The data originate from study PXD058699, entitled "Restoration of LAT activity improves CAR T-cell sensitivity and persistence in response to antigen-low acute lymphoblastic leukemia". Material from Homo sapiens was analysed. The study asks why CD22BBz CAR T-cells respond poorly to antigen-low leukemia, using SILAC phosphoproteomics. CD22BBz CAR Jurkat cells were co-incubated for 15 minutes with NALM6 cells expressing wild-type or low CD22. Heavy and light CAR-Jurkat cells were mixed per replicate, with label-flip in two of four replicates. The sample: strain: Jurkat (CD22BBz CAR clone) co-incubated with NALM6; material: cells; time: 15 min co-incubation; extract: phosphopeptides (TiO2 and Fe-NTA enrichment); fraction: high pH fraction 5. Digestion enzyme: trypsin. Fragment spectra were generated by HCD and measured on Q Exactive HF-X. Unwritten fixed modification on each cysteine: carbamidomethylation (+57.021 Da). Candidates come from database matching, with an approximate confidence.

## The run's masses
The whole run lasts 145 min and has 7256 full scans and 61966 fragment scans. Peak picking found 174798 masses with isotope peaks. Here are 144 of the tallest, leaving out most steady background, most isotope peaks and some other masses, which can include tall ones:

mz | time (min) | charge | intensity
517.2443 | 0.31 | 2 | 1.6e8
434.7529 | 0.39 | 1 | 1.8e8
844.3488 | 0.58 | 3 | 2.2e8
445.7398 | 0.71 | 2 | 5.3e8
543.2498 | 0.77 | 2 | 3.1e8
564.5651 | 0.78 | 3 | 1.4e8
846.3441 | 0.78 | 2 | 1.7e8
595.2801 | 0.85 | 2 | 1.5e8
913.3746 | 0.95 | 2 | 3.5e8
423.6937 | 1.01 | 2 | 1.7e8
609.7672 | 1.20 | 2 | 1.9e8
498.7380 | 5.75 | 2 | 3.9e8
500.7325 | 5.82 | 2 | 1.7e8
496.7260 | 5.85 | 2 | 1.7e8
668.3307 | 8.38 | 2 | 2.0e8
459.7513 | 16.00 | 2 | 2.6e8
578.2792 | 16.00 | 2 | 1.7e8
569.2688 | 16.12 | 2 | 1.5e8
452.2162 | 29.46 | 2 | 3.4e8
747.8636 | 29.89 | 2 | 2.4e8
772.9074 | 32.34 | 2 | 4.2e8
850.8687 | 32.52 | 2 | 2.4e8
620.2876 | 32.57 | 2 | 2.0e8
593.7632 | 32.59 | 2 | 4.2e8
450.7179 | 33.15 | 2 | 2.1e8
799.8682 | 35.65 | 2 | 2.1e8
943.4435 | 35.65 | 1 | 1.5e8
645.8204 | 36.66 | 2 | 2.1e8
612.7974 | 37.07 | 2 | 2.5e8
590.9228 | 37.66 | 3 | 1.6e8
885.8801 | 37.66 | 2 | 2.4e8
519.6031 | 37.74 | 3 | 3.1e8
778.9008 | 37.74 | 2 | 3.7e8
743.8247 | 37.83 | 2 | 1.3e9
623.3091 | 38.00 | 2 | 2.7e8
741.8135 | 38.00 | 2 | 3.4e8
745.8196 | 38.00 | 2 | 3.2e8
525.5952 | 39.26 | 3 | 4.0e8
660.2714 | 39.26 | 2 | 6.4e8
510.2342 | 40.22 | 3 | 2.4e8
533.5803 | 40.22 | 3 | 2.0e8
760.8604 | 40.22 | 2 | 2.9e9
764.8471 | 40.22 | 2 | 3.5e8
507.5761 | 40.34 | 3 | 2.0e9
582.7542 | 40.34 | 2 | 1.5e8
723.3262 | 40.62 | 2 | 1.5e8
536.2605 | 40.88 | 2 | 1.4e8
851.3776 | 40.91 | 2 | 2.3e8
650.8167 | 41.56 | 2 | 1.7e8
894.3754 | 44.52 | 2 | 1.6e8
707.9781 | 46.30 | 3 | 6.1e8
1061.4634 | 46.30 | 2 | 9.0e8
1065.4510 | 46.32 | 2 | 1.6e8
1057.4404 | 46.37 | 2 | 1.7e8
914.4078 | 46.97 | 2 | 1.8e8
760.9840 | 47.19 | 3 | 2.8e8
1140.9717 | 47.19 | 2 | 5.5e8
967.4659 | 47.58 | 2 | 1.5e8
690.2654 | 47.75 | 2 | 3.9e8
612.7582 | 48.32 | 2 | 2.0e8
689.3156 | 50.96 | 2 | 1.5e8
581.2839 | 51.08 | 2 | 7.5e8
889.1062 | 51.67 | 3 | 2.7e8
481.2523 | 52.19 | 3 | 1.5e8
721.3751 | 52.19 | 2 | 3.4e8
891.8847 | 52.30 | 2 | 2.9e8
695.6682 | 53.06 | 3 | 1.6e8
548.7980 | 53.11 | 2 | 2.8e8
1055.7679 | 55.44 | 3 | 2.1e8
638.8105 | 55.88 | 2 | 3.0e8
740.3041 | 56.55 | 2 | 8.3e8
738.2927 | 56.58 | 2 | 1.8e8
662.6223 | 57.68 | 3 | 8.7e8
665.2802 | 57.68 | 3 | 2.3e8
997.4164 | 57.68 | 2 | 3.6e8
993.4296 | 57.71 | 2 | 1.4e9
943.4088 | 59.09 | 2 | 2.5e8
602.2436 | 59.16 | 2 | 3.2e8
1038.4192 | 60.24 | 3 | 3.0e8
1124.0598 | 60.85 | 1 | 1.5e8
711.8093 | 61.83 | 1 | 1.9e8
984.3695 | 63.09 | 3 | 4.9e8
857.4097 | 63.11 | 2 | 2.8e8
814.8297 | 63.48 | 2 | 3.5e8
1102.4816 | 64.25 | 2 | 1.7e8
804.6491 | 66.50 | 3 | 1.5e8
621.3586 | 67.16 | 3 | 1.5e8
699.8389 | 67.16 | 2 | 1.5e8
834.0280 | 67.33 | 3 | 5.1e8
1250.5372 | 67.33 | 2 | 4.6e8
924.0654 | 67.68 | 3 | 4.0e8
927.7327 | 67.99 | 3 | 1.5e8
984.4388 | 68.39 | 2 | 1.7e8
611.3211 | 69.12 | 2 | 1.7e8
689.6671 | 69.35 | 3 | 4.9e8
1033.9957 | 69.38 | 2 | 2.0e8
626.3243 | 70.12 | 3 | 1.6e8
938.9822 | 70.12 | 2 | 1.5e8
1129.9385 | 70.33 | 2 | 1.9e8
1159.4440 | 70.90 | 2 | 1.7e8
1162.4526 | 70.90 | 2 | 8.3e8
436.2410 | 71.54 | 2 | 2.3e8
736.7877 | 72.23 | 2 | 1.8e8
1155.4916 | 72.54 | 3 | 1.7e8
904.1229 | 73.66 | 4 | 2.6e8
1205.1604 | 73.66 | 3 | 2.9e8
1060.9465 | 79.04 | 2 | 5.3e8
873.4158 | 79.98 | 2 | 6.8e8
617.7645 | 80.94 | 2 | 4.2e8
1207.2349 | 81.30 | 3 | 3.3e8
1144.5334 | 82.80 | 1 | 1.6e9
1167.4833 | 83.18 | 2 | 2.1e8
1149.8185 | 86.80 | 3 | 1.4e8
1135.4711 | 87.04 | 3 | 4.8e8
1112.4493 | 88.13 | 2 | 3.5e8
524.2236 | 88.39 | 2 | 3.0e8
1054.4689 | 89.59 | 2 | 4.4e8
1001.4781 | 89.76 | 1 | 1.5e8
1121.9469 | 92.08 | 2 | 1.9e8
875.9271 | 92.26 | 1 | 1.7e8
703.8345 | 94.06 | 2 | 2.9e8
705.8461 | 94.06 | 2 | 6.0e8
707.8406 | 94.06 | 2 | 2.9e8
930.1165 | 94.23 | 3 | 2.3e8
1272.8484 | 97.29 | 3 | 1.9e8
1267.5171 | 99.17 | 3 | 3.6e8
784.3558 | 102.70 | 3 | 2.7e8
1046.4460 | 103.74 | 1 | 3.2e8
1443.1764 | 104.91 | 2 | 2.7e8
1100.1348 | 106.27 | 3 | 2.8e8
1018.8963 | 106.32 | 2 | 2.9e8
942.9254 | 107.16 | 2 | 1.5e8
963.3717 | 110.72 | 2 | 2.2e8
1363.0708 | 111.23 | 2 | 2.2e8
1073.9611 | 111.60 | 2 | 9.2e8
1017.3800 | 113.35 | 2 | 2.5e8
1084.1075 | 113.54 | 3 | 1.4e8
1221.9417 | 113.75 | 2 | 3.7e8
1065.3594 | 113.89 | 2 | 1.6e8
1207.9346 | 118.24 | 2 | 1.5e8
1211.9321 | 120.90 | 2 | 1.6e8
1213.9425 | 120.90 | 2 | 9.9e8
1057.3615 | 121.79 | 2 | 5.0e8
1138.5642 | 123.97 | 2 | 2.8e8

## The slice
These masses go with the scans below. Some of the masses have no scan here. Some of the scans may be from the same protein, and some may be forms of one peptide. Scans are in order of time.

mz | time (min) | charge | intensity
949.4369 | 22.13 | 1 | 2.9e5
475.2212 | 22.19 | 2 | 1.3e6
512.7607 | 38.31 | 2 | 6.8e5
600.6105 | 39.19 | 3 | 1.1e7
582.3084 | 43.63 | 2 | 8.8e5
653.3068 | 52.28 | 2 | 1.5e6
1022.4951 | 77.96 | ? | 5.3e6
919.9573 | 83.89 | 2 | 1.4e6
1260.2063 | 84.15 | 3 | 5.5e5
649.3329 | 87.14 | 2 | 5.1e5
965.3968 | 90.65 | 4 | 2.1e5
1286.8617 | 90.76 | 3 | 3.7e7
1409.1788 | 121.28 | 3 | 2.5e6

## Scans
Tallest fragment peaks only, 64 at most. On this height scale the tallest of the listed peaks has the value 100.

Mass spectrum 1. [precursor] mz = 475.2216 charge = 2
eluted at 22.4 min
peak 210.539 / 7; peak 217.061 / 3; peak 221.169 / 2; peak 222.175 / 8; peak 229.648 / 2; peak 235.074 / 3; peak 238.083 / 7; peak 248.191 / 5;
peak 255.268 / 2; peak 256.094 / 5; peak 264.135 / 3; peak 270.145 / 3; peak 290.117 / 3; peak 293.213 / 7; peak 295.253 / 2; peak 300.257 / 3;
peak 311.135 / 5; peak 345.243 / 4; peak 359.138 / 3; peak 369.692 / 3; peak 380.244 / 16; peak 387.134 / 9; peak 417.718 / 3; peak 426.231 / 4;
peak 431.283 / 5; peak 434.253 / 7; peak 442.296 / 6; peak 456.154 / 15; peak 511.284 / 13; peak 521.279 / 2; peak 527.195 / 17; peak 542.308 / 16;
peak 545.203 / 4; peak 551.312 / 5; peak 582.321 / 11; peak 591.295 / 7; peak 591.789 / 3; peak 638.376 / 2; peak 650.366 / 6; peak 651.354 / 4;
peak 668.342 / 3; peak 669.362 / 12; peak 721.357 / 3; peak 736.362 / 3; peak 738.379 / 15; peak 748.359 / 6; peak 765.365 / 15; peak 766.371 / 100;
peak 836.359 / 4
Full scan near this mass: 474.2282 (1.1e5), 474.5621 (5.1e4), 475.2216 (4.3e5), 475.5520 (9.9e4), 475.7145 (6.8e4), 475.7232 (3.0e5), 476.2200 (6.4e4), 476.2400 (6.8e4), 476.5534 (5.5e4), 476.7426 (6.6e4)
Fragment annotation: 222.175 -> y(2) +AK(+4), 293.213 -> y(3) +A, 380.244 -> y(4) +S, 511.284 -> y(5) +M, 582.321 -> y(6) +A, 669.362 -> y(7) +S, 836.359 -> y(8) +S(ph), 651.354 -> y(7)-18, 738.379 -> y(8)-98, 369.692 -> y(8)-98^2, 270.145 -> b(3)-98, 426.231 -> prec-98^2, 290.117 -> internal SAM
Likeliest peptide: LS(ph)SAMSAAK(+4)
Conf.: 0.95

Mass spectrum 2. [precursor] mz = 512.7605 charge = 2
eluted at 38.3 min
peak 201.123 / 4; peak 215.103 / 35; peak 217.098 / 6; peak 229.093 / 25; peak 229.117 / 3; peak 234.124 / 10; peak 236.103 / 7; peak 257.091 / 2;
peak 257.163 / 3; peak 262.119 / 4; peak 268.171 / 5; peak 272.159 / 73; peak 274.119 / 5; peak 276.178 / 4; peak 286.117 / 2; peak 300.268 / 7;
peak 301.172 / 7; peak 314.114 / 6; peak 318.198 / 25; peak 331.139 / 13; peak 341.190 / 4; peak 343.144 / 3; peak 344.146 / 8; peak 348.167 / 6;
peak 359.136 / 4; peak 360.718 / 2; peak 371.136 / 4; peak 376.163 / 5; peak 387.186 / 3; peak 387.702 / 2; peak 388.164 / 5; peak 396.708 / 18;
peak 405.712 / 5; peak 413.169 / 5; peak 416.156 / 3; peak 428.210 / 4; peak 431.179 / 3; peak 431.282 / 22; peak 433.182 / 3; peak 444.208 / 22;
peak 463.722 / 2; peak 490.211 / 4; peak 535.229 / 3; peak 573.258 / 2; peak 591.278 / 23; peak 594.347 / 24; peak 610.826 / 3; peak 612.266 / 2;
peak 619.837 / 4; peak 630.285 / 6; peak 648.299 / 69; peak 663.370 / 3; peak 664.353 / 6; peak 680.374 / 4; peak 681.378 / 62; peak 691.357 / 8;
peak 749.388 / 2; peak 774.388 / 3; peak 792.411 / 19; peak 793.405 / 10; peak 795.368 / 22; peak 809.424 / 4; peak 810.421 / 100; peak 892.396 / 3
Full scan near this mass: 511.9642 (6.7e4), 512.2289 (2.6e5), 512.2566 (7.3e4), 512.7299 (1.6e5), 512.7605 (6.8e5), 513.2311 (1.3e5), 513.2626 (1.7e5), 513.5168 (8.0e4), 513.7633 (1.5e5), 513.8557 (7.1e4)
Fragment annotation: 318.198 -> y(2) +HR(+6), 431.282 -> y(3) +I, 594.347 -> y(4) +Y, 681.378 -> y(5) +S, 341.190 -> y(5)^2, 810.421 -> y(6) +E, 405.712 -> y(6)^2, 215.103 -> b(2) +DV, 344.146 -> b(3) +E, 431.179 -> b(4) +S, 301.172 -> y(2)-17, 663.370 -> y(5)-18, 664.353 -> y(5)-17, 792.411 -> y(6)-18, 396.708 -> y(6)-18^2, 413.169 -> b(4)-18, 201.123 -> internal VE-28, 229.117 -> internal VE
Likeliest peptide: DVESYIHR(+6)
Conf.: 0.99

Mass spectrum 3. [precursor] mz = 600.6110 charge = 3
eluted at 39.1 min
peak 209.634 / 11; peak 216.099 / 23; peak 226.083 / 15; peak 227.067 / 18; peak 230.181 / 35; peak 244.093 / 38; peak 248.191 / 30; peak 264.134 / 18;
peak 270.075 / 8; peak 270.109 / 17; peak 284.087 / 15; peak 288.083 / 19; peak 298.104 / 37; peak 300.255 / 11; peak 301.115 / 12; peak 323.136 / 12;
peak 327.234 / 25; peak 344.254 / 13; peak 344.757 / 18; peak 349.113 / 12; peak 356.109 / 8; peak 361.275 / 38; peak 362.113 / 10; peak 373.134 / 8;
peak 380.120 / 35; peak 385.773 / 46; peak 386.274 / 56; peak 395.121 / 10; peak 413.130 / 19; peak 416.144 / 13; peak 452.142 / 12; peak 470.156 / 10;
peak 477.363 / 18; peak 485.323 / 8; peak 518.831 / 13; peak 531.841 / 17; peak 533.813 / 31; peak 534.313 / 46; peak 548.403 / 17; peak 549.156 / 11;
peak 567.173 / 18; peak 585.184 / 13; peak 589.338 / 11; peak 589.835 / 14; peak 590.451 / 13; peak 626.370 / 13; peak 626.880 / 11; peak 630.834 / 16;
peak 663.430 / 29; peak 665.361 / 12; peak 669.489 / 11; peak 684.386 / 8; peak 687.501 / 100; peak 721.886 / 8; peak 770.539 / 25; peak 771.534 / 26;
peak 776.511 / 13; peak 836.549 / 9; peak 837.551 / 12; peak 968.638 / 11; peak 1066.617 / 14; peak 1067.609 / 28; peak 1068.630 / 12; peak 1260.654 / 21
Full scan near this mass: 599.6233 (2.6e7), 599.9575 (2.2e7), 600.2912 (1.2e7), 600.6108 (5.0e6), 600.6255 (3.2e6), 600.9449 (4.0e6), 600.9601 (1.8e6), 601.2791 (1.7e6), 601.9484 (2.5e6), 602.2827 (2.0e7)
Fragment annotation: 248.191 -> y(2) +PK(+4), 477.363 -> y(4) +PK(+4), 548.403 -> y(5) +A, 663.430 -> y(6) +D, 776.511 -> y(7) +I, 244.093 -> b(2) +NE, 373.134 -> b(3) +E, 230.181 -> y(2)-18, 665.361 -> y(12)-98^2, 226.083 -> b(2)-18, 227.067 -> b(2)-17, 356.109 -> b(3)-17, 216.099 -> a(2)
Likeliest peptide: NEEPS(ph)EEEIDAPK(+4)PK(+4)
Conf.: 0.99

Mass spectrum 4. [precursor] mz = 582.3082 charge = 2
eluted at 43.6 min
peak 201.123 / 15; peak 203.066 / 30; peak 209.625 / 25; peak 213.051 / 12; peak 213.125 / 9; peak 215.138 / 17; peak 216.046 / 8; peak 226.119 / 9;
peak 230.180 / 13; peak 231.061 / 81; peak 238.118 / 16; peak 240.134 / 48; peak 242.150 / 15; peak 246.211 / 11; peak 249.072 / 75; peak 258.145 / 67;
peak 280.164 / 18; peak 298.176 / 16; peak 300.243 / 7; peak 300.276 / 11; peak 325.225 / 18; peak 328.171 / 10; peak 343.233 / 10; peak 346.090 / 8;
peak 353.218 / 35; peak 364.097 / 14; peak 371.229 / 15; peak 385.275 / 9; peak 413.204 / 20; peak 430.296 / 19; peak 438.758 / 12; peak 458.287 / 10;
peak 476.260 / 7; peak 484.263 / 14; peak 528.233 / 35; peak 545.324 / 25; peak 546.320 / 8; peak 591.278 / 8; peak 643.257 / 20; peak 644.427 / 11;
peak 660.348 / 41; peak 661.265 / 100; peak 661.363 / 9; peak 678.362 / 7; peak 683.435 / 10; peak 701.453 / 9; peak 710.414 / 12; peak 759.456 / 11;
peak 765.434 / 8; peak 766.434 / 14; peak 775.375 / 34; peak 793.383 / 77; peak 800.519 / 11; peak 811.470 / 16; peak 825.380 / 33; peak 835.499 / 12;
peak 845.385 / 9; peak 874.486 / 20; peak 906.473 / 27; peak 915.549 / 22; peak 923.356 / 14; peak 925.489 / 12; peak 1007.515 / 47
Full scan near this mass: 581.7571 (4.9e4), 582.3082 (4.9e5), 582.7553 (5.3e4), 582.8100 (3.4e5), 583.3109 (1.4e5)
Fragment annotation: 249.072 -> y(2) +DD, 364.097 -> y(3) +D, 661.265 -> y(6) +PTV, 793.383 -> y(7) +K(+4), 906.473 -> y(8) +I, 1007.515 -> y(9) +T, 258.145 -> b(3) +GVT, 371.229 -> b(4) +I, 701.453 -> b(7) +K(+4)PT, 800.519 -> b(8) +V, 915.549 -> b(9) +D, 231.061 -> y(2)-18, 346.090 -> y(3)-18, 643.257 -> y(6)-18, 775.375 -> y(7)-18, 240.134 -> b(3)-18, 353.218 -> b(4)-18, 683.435 -> b(7)-18, 343.233 -> a(4), 201.123 -> internal VT, 215.138 -> internal TI, 230.180 -> internal K(+4)P, 246.211 -> internal IK(+4), 280.164 -> internal PTV-18, 298.176 -> internal PTV, 413.204 -> internal PTVD, 430.296 -> internal K(+4)PTV, 528.233 -> internal PTVDD
Likeliest peptide: GVTIK(+4)PTVDDD
Conf.: 0.99

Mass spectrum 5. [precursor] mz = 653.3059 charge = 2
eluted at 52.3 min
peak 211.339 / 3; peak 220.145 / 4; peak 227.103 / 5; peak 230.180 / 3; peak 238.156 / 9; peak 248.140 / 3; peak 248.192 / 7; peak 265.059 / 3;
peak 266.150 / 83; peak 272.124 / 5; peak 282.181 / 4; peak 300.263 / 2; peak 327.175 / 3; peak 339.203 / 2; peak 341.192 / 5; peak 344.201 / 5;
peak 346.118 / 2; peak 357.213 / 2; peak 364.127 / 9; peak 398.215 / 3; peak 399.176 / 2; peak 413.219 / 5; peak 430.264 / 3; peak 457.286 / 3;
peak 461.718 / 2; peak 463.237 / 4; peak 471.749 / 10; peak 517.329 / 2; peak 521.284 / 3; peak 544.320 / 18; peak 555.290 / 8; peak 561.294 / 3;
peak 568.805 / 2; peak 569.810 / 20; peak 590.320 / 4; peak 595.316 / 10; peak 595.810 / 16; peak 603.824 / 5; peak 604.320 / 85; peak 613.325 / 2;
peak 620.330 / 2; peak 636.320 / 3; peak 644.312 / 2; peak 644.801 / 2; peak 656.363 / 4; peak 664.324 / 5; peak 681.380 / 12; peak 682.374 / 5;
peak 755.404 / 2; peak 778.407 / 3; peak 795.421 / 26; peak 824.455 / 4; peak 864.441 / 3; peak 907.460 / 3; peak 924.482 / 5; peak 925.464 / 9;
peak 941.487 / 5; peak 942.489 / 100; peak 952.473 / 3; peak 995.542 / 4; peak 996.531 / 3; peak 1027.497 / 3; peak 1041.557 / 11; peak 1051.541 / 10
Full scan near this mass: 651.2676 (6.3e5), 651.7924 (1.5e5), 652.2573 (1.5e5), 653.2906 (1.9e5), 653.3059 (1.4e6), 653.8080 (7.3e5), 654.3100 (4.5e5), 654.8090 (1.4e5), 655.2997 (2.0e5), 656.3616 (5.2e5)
Fragment annotation: 344.201 -> y(2) +YR(+6), 457.286 -> y(3) +L, 544.320 -> y(4) +S, 681.380 -> y(5) +H, 341.192 -> y(5)^2, 795.421 -> y(6) +N, 398.215 -> y(6)^2, 942.489 -> y(7) +F, 471.749 -> y(7)^2, 1041.557 -> y(8) +V, 521.284 -> y(8)^2, 569.810 -> y(9)^2 +P, 265.059 -> b(2) +S(ph)P, 364.127 -> b(3) +V, 327.175 -> y(2)-17, 924.482 -> y(7)-18, 925.464 -> y(7)-17, 463.237 -> y(7)-17^2, 561.294 -> y(9)-17^2, 266.150 -> b(3)-98, 346.118 -> b(3)-18, 413.219 -> b(4)-98, 664.324 -> b(6)-98, 864.441 -> b(8)-98, 1027.497 -> b(9)-98, 604.320 -> prec-98^2, 644.801 -> prec-17^2, 399.176 -> internal FNH
Likeliest peptide: S(ph)PVFNHSLYR(+6)
Conf.: 0.99

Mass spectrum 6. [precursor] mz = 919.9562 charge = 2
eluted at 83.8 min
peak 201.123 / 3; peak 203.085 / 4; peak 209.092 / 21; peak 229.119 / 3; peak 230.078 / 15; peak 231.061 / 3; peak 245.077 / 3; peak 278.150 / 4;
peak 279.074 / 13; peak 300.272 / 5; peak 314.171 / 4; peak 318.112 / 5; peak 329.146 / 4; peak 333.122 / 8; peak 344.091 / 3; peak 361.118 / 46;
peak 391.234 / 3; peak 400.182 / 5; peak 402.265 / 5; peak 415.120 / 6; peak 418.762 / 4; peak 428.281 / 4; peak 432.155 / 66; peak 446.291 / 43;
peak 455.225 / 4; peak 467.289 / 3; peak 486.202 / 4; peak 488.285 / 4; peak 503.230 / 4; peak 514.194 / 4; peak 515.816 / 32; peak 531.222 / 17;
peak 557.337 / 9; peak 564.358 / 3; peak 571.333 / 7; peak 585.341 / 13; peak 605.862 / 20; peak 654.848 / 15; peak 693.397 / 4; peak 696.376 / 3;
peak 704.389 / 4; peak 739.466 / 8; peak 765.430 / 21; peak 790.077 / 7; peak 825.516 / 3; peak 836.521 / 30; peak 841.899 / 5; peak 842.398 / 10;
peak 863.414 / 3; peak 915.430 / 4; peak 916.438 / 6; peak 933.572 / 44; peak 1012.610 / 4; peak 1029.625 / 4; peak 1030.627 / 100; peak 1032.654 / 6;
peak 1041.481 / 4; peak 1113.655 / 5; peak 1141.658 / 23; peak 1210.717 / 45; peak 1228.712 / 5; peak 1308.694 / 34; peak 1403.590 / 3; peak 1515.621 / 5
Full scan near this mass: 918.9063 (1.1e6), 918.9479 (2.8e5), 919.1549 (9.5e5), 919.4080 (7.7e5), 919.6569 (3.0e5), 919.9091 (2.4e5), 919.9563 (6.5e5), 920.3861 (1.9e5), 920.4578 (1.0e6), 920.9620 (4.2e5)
Fragment annotation: 446.291 -> y(4), 739.466 -> y(7) +PPV, 836.521 -> y(8) +P, 418.762 -> y(8)^2, 933.572 -> y(9) +P, 467.289 -> y(9)^2, 1030.627 -> y(10) +P, 515.816 -> y(10)^2, 1308.694 -> y(12) +PT(ph), 654.848 -> y(12)^2, 704.389 -> y(13)^2 +V, 230.078 -> b(2) +ND, 361.118 -> b(3) +M, 432.155 -> b(4) +A, 531.222 -> b(5) +V, 428.281 -> y(4)-18, 1012.610 -> y(10)-18, 1113.655 -> y(11)-98, 557.337 -> y(11)-98^2, 1210.717 -> y(12)-98, 605.862 -> y(12)-98^2, 344.091 -> b(3)-17, 514.194 -> b(5)-17, 333.122 -> a(3), 503.230 -> a(5), 203.085 -> internal MA, 279.074 -> internal PT(ph), 318.112 -> internal DMA, 391.234 -> internal PPPV, 488.285 -> internal PPPPV, 585.341 -> internal PPPPPV
Likeliest peptide: NDMAVPT(ph)PPPPPVPPTK(+4)
Conf.: 0.99

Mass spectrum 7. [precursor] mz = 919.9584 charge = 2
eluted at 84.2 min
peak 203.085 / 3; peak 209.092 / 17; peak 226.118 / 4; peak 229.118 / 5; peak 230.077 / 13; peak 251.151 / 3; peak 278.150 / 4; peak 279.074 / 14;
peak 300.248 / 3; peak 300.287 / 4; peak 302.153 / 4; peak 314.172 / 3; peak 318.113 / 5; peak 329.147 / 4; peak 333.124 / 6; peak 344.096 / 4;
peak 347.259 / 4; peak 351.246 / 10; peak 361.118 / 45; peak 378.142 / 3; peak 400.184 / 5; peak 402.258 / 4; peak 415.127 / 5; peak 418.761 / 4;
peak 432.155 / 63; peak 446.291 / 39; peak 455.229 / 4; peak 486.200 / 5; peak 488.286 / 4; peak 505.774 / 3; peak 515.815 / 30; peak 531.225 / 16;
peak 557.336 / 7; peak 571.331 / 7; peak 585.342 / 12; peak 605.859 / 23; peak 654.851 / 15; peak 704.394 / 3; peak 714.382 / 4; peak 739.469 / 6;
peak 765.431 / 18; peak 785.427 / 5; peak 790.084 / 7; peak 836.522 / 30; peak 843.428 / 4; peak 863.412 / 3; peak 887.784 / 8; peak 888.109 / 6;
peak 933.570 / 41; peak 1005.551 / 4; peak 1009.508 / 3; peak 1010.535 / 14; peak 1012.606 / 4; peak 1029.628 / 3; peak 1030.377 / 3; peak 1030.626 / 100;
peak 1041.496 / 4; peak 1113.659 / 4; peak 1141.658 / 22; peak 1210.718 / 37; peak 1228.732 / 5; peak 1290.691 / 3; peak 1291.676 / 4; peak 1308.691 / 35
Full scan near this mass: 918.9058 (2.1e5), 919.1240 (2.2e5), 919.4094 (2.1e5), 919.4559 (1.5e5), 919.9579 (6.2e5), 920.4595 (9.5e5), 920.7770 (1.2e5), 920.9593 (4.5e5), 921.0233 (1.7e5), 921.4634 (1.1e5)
Same precursor as scan 6 and at about the same time. The peaks in common include that scan's y(7), y(8), y(8)^2, y(9), y(10), y(10)^2, y(12) and y(12)^2.
Fragment annotation: 446.291 -> y(4), 739.469 -> y(7) +PPV, 836.522 -> y(8) +P, 418.761 -> y(8)^2, 933.570 -> y(9) +P, 1030.626 -> y(10) +P, 515.815 -> y(10)^2, 1308.691 -> y(12) +PT(ph), 654.851 -> y(12)^2, 230.077 -> b(2) +ND, 361.118 -> b(3) +M, 432.155 -> b(4) +A, 531.225 -> b(5) +V, 1012.606 -> y(10)-18, 1113.659 -> y(11)-98, 557.336 -> y(11)-98^2, 1210.718 -> y(12)-98, 1290.691 -> y(12)-18, 1291.676 -> y(12)-17, 605.859 -> y(12)-98^2, 415.127 -> b(4)-17, 333.124 -> a(3), 203.085 -> internal MA, 279.074 -> internal PT(ph), 302.153 -> internal MAV, 318.113 -> internal DMA, 378.142 -> internal VPT(ph), 488.286 -> internal PPPPV, 585.342 -> internal PPPPPV
Likeliest peptide: NDMAVPT(ph)PPPPPVPPTK(+4)
Conf.: 0.99

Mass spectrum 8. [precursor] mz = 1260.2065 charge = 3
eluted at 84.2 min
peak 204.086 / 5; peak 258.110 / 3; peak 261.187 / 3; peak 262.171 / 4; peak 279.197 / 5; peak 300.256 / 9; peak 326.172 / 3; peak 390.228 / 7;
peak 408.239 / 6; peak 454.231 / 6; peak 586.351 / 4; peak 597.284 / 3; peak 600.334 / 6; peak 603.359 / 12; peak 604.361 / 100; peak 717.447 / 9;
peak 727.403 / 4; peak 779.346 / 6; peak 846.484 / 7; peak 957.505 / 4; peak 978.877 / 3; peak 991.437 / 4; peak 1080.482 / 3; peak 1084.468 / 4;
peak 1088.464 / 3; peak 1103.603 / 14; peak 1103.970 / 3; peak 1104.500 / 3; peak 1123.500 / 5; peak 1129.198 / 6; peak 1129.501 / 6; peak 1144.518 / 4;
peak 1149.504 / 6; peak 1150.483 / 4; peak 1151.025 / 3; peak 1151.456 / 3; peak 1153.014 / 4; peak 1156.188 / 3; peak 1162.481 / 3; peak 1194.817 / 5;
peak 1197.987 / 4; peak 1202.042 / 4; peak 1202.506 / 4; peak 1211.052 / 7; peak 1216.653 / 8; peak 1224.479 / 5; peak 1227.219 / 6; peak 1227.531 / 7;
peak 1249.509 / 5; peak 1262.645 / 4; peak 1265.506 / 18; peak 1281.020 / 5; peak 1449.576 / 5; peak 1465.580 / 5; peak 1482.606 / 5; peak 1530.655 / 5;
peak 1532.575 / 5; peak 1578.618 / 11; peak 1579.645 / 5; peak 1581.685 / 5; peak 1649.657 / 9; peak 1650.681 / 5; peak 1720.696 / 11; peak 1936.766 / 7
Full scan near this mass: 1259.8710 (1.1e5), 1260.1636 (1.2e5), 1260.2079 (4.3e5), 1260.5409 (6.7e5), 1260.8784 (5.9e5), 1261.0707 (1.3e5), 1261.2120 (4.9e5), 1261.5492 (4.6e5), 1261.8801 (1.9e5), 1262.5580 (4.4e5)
Fragment annotation: 279.197 -> y(2) +QK(+4), 408.239 -> y(3) +E, 604.361 -> y(5) +PV, 717.447 -> y(6) +I, 846.484 -> y(7) +E, 1103.603 -> y(9) +EQ, 1216.653 -> y(10) +I, 779.346 -> b(7), 991.437 -> b(9) +PD, 1151.456 -> b(10) +C, 1265.506 -> b(11) +N, 1449.576 -> b(13) +PS, 1578.618 -> b(14) +E, 1649.657 -> b(15) +A, 1720.696 -> b(16) +A, 1936.766 -> b(18) +SE, 261.187 -> y(2)-18, 262.171 -> y(2)-17, 390.228 -> y(3)-18, 586.351 -> y(5)-18, 957.505 -> y(8)-17, 600.334 -> y(10)-17^2, 1482.606 -> b(27)-98^2, 1579.645 -> b(28)-17^2, 1227.531 -> prec-98^3, 258.110 -> internal EQ, 326.172 -> internal PVE, 454.231 -> internal PVEQ
Likeliest peptide: NGFPHPEPDCNPSEAASEES(ph)NSEIEQEIPVEQK(+4)
Conf.: 0.45
Lower-ranked matches: NGFPHPEPDCNPSEAASEESNS(ph)EIEQEIPVEQK(+4), 0.45; NGFPHPEPDCNPSEAAS(ph)EESNSEIEQEIPVEQK(+4), 0.10

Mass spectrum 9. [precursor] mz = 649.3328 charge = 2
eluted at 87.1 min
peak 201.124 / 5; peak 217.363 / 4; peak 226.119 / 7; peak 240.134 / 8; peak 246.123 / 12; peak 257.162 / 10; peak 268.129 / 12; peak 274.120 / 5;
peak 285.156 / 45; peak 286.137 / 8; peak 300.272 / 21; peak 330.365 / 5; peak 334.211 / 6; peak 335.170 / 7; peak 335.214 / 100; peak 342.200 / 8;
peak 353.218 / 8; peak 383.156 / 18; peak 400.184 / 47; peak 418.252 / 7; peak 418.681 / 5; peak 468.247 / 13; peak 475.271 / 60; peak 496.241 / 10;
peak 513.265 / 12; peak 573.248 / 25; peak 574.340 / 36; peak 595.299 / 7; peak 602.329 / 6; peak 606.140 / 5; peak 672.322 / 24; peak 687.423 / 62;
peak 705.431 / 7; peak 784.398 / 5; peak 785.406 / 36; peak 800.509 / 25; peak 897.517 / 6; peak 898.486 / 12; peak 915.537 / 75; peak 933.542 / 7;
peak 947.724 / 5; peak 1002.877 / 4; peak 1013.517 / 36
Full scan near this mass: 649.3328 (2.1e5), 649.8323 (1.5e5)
Fragment annotation: 335.214 -> y(3) +PGR(+6), 573.248 -> y(5) +GT(ph), 672.322 -> y(6) +V, 785.406 -> y(7) +L, 898.486 -> y(8) +I, 1013.517 -> y(9) +D, 285.156 -> b(3) +NGI, 400.184 -> b(4) +D, 513.265 -> b(5) +I, 418.252 -> y(4)-98, 475.271 -> y(5)-98, 574.340 -> y(6)-98, 687.423 -> y(7)-98, 800.509 -> y(8)-98, 915.537 -> y(9)-98, 268.129 -> b(3)-17, 383.156 -> b(4)-17, 496.241 -> b(5)-17, 257.162 -> a(3), 342.200 -> internal IDI
Likeliest peptide: NGIDILVGT(ph)PGR(+6)
Conf.: 0.99

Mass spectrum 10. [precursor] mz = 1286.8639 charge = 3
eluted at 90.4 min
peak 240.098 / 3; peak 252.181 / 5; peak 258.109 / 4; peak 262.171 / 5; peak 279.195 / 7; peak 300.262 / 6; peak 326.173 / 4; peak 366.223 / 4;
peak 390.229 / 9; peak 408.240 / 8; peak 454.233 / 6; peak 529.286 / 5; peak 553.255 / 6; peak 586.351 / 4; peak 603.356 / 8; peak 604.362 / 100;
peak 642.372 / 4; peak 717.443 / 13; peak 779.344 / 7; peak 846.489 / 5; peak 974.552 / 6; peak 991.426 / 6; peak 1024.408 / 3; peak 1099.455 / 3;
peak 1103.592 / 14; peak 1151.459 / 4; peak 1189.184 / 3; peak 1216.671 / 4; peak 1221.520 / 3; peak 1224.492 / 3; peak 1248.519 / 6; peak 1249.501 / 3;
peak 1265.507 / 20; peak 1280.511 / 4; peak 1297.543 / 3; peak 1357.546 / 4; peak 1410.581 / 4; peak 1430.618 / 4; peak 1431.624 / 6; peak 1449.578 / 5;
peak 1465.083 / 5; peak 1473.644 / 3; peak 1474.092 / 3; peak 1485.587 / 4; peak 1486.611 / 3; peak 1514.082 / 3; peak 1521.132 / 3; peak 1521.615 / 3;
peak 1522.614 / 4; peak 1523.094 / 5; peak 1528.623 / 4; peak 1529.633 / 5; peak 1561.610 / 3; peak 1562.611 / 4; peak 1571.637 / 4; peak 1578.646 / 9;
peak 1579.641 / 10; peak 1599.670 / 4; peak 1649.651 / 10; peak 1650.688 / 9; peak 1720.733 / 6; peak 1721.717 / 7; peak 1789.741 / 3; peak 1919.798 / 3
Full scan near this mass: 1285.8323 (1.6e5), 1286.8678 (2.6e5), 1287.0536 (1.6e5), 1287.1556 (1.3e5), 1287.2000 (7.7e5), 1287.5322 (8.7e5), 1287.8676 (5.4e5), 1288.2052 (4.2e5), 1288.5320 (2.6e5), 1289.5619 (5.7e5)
Fragment annotation: 279.195 -> y(2) +QK(+4), 408.240 -> y(3) +E, 604.362 -> y(5) +PV, 717.443 -> y(6) +I, 846.489 -> y(7) +E, 974.552 -> y(8) +Q, 1103.592 -> y(9) +E, 1216.671 -> y(10) +I, 1297.543 -> y(22)^2, 553.255 -> b(5), 779.344 -> b(7) +PE, 991.426 -> b(9) +PD, 1151.459 -> b(10) +C, 1265.507 -> b(11) +N, 1449.578 -> b(13) +PS, 1578.646 -> b(14) +E, 1649.651 -> b(15) +A, 1720.733 -> b(16) +A, 262.171 -> y(2)-17, 390.229 -> y(3)-18, 586.351 -> y(5)-18, 1721.717 -> y(30)-98^2, 1561.610 -> b(14)-17, 1789.741 -> b(17)-98, 1024.408 -> b(19)-98^2, 240.098 -> internal EQ-18, 258.109 -> internal EQ, 326.173 -> internal PVE, 454.233 -> internal PVEQ, 1562.611 -> b(14)-17 iso1, 1579.641 -> b(14) iso1
Likeliest peptide: NGFPHPEPDCNPSEAAS(ph)EESNS(ph)EIEQEIPVEQK(+4)
Conf.: 0.45
Lower-ranked matches: NGFPHPEPDCNPSEAAS(ph)EES(ph)NSEIEQEIPVEQK(+4), 0.30; NGFPHPEPDCNPSEAASEES(ph)NS(ph)EIEQEIPVEQK(+4), 0.20

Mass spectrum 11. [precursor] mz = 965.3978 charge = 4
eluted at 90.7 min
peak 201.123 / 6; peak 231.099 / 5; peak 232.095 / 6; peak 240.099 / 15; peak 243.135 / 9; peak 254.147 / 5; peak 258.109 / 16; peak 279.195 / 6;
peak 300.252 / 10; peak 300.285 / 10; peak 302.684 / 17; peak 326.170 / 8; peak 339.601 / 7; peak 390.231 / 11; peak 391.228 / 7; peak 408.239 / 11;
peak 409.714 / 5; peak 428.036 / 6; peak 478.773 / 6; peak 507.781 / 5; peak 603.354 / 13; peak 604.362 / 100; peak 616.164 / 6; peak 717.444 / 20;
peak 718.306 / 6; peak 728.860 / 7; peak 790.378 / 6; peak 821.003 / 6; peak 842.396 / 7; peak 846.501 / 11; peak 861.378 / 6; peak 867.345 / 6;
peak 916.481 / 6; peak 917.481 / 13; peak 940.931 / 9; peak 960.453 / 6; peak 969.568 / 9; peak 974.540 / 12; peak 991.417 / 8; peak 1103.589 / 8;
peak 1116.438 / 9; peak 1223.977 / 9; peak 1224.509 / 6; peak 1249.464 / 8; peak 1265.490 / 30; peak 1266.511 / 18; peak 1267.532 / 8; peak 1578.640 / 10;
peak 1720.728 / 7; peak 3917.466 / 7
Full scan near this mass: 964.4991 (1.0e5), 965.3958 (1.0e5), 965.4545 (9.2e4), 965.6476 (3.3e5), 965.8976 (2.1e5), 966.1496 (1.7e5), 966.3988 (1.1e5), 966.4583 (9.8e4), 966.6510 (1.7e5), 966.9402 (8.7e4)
Fragment annotation: 279.195 -> y(2) +QK(+4), 408.239 -> y(3) +E, 604.362 -> y(5) +PV, 302.684 -> y(5)^2, 717.444 -> y(6) +I, 846.501 -> y(7) +E, 974.540 -> y(8) +Q, 1103.589 -> y(9) +E, 991.417 -> b(9), 1265.490 -> b(11) +CN, 1578.640 -> b(14) +PSE, 1720.728 -> b(16) +AA, 390.231 -> y(3)-18, 478.773 -> y(8)-18^2, 240.099 -> internal EQ-18, 243.135 -> internal EI, 258.109 -> internal EQ, 326.170 -> internal PVE
Likeliest peptide: NGFPHPEPDCNPSEAASEES(ph)NS(ph)EIEQEIPVEQK(+4)
Conf.: 0.30
Lower-ranked matches: NGFPHPEPDCNPSEAAS(ph)EESNS(ph)EIEQEIPVEQK(+4), 0.25; NGFPHPEPDCNPSEAAS(ph)EES(ph)NSEIEQEIPVEQK(+4), 0.20; NGFPHPEPDCNPS(ph)EAASEESNS(ph)EIEQEIPVEQK(+4), 0.05

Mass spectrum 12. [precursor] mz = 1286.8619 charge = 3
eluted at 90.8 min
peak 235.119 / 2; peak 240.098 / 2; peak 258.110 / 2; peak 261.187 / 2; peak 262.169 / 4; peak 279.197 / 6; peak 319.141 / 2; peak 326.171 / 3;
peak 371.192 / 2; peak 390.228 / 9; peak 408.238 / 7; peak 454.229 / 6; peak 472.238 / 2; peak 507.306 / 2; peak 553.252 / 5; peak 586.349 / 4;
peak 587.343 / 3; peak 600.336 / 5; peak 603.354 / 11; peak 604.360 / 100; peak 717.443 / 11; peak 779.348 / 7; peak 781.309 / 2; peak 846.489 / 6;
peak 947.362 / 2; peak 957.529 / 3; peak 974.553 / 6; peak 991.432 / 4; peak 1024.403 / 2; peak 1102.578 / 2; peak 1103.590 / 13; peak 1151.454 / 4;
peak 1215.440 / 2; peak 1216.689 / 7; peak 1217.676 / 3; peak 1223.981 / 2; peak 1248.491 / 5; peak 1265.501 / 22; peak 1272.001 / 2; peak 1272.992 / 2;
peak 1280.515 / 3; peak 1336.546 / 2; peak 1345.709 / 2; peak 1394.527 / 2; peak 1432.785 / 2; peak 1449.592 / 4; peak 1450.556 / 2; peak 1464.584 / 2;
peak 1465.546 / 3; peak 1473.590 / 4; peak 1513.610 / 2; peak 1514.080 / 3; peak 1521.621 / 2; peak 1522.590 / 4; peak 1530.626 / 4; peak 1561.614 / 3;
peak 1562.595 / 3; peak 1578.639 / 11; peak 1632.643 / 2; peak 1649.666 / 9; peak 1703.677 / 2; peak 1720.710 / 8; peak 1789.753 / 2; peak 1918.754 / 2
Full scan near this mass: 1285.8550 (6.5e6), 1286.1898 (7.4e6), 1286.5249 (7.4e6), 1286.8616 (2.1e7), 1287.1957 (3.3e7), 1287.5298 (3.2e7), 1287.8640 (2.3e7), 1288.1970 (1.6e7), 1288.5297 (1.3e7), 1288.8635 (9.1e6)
Fragment annotation: 279.197 -> y(2) +QK(+4), 408.238 -> y(3) +E, 507.306 -> y(4) +V, 604.360 -> y(5) +P, 717.443 -> y(6) +I, 846.489 -> y(7) +E, 974.553 -> y(8) +Q, 1103.590 -> y(9) +E, 1216.689 -> y(10) +I, 1345.709 -> y(11) +E, 319.141 -> b(3) +NGF, 553.252 -> b(5) +PH, 779.348 -> b(7) +PE, 991.432 -> b(9) +PD, 1151.454 -> b(10) +C, 1265.501 -> b(11) +N, 1449.592 -> b(13) +PS, 1578.639 -> b(14) +E, 1649.666 -> b(15) +A, 1720.710 -> b(16) +A, 261.187 -> y(2)-18, 262.169 -> y(2)-17, 390.228 -> y(3)-18, 586.349 -> y(5)-18, 587.343 -> y(5)-17, 957.529 -> y(8)-17, 600.336 -> y(10)-17^2, 1248.491 -> b(11)-17, 1561.614 -> b(14)-17, 781.309 -> b(14)-17^2, 1632.643 -> b(15)-17, 1703.677 -> b(16)-17, 1789.753 -> b(17)-98, 1918.754 -> b(18)-98, 1024.403 -> b(19)-98^2, 1522.590 -> b(27)-98^2, 235.119 -> internal PH, 240.098 -> internal EQ-18, 258.110 -> internal EQ, 326.171 -> internal PVE, 371.192 -> internal IEQ, 454.229 -> internal PVEQ
Likeliest peptide: NGFPHPEPDCNPSEAAS(ph)EES(ph)NSEIEQEIPVEQK(+4)
Conf.: 0.40
Lower-ranked matches: NGFPHPEPDCNPSEAAS(ph)EESNS(ph)EIEQEIPVEQK(+4), 0.30; NGFPHPEPDCNPSEAASEES(ph)NS(ph)EIEQEIPVEQK(+4), 0.25

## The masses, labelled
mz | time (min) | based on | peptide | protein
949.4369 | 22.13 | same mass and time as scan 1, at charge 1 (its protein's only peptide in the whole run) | LS(ph)SAMSAAK(+4) | MDH1 (rests on one peptide)
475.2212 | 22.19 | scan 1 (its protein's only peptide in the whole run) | LS(ph)SAMSAAK(+4) | MDH1 (rests on one peptide)
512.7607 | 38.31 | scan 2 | DVESYIHR(+6) | DDX21 (or a close relative)
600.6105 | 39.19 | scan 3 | NEEPS(ph)EEEIDAPK(+4)PK(+4) | DDX21
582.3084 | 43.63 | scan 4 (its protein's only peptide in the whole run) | GVTIK(+4)PTVDDD | EIF2S3B (or a close relative) (rests on one peptide)
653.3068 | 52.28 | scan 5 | S(ph)PVFNHSLYR(+6) | MED15
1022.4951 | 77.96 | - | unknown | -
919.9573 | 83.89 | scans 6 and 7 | NDMAVPT(ph)PPPPPVPPTK(+4) | MED15
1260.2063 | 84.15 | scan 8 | NGFPHPEPDCNPSEAASEES(ph)NSEIEQEIPVEQK(+4) (site uncertain) | DDX21
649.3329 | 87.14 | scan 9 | NGIDILVGT(ph)PGR(+6) | DDX21 (or a close relative)
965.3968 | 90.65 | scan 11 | NGFPHPEPDCNPSEAASEES(ph)NS(ph)EIEQEIPVEQK(+4) (only a guess) | DDX21, if the peptide is right
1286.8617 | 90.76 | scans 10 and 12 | NGFPHPEPDCNPSEAAS(ph)EESNS(ph)EIEQEIPVEQK(+4) (site uncertain) | DDX21
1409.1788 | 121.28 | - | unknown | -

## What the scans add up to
- Scans 2, 3, 8, 9, 10 and 12: 4 peptides of Nucleolar RNA helicase 2 (DDX21, Q9NR30). These scans cover residues 117-131, 152-184, 307-318 and 517-524 of its 783 residues. 2 of the peptides could also come from a close relative. Scan 11 may belong here too.
- Scans 5, 6 and 7: 2 peptides of Mediator of RNA polymerase II transcription subunit 15 (MED15, Q96RN5). These scans cover residues 597-613 and 631-640 of its 788 residues.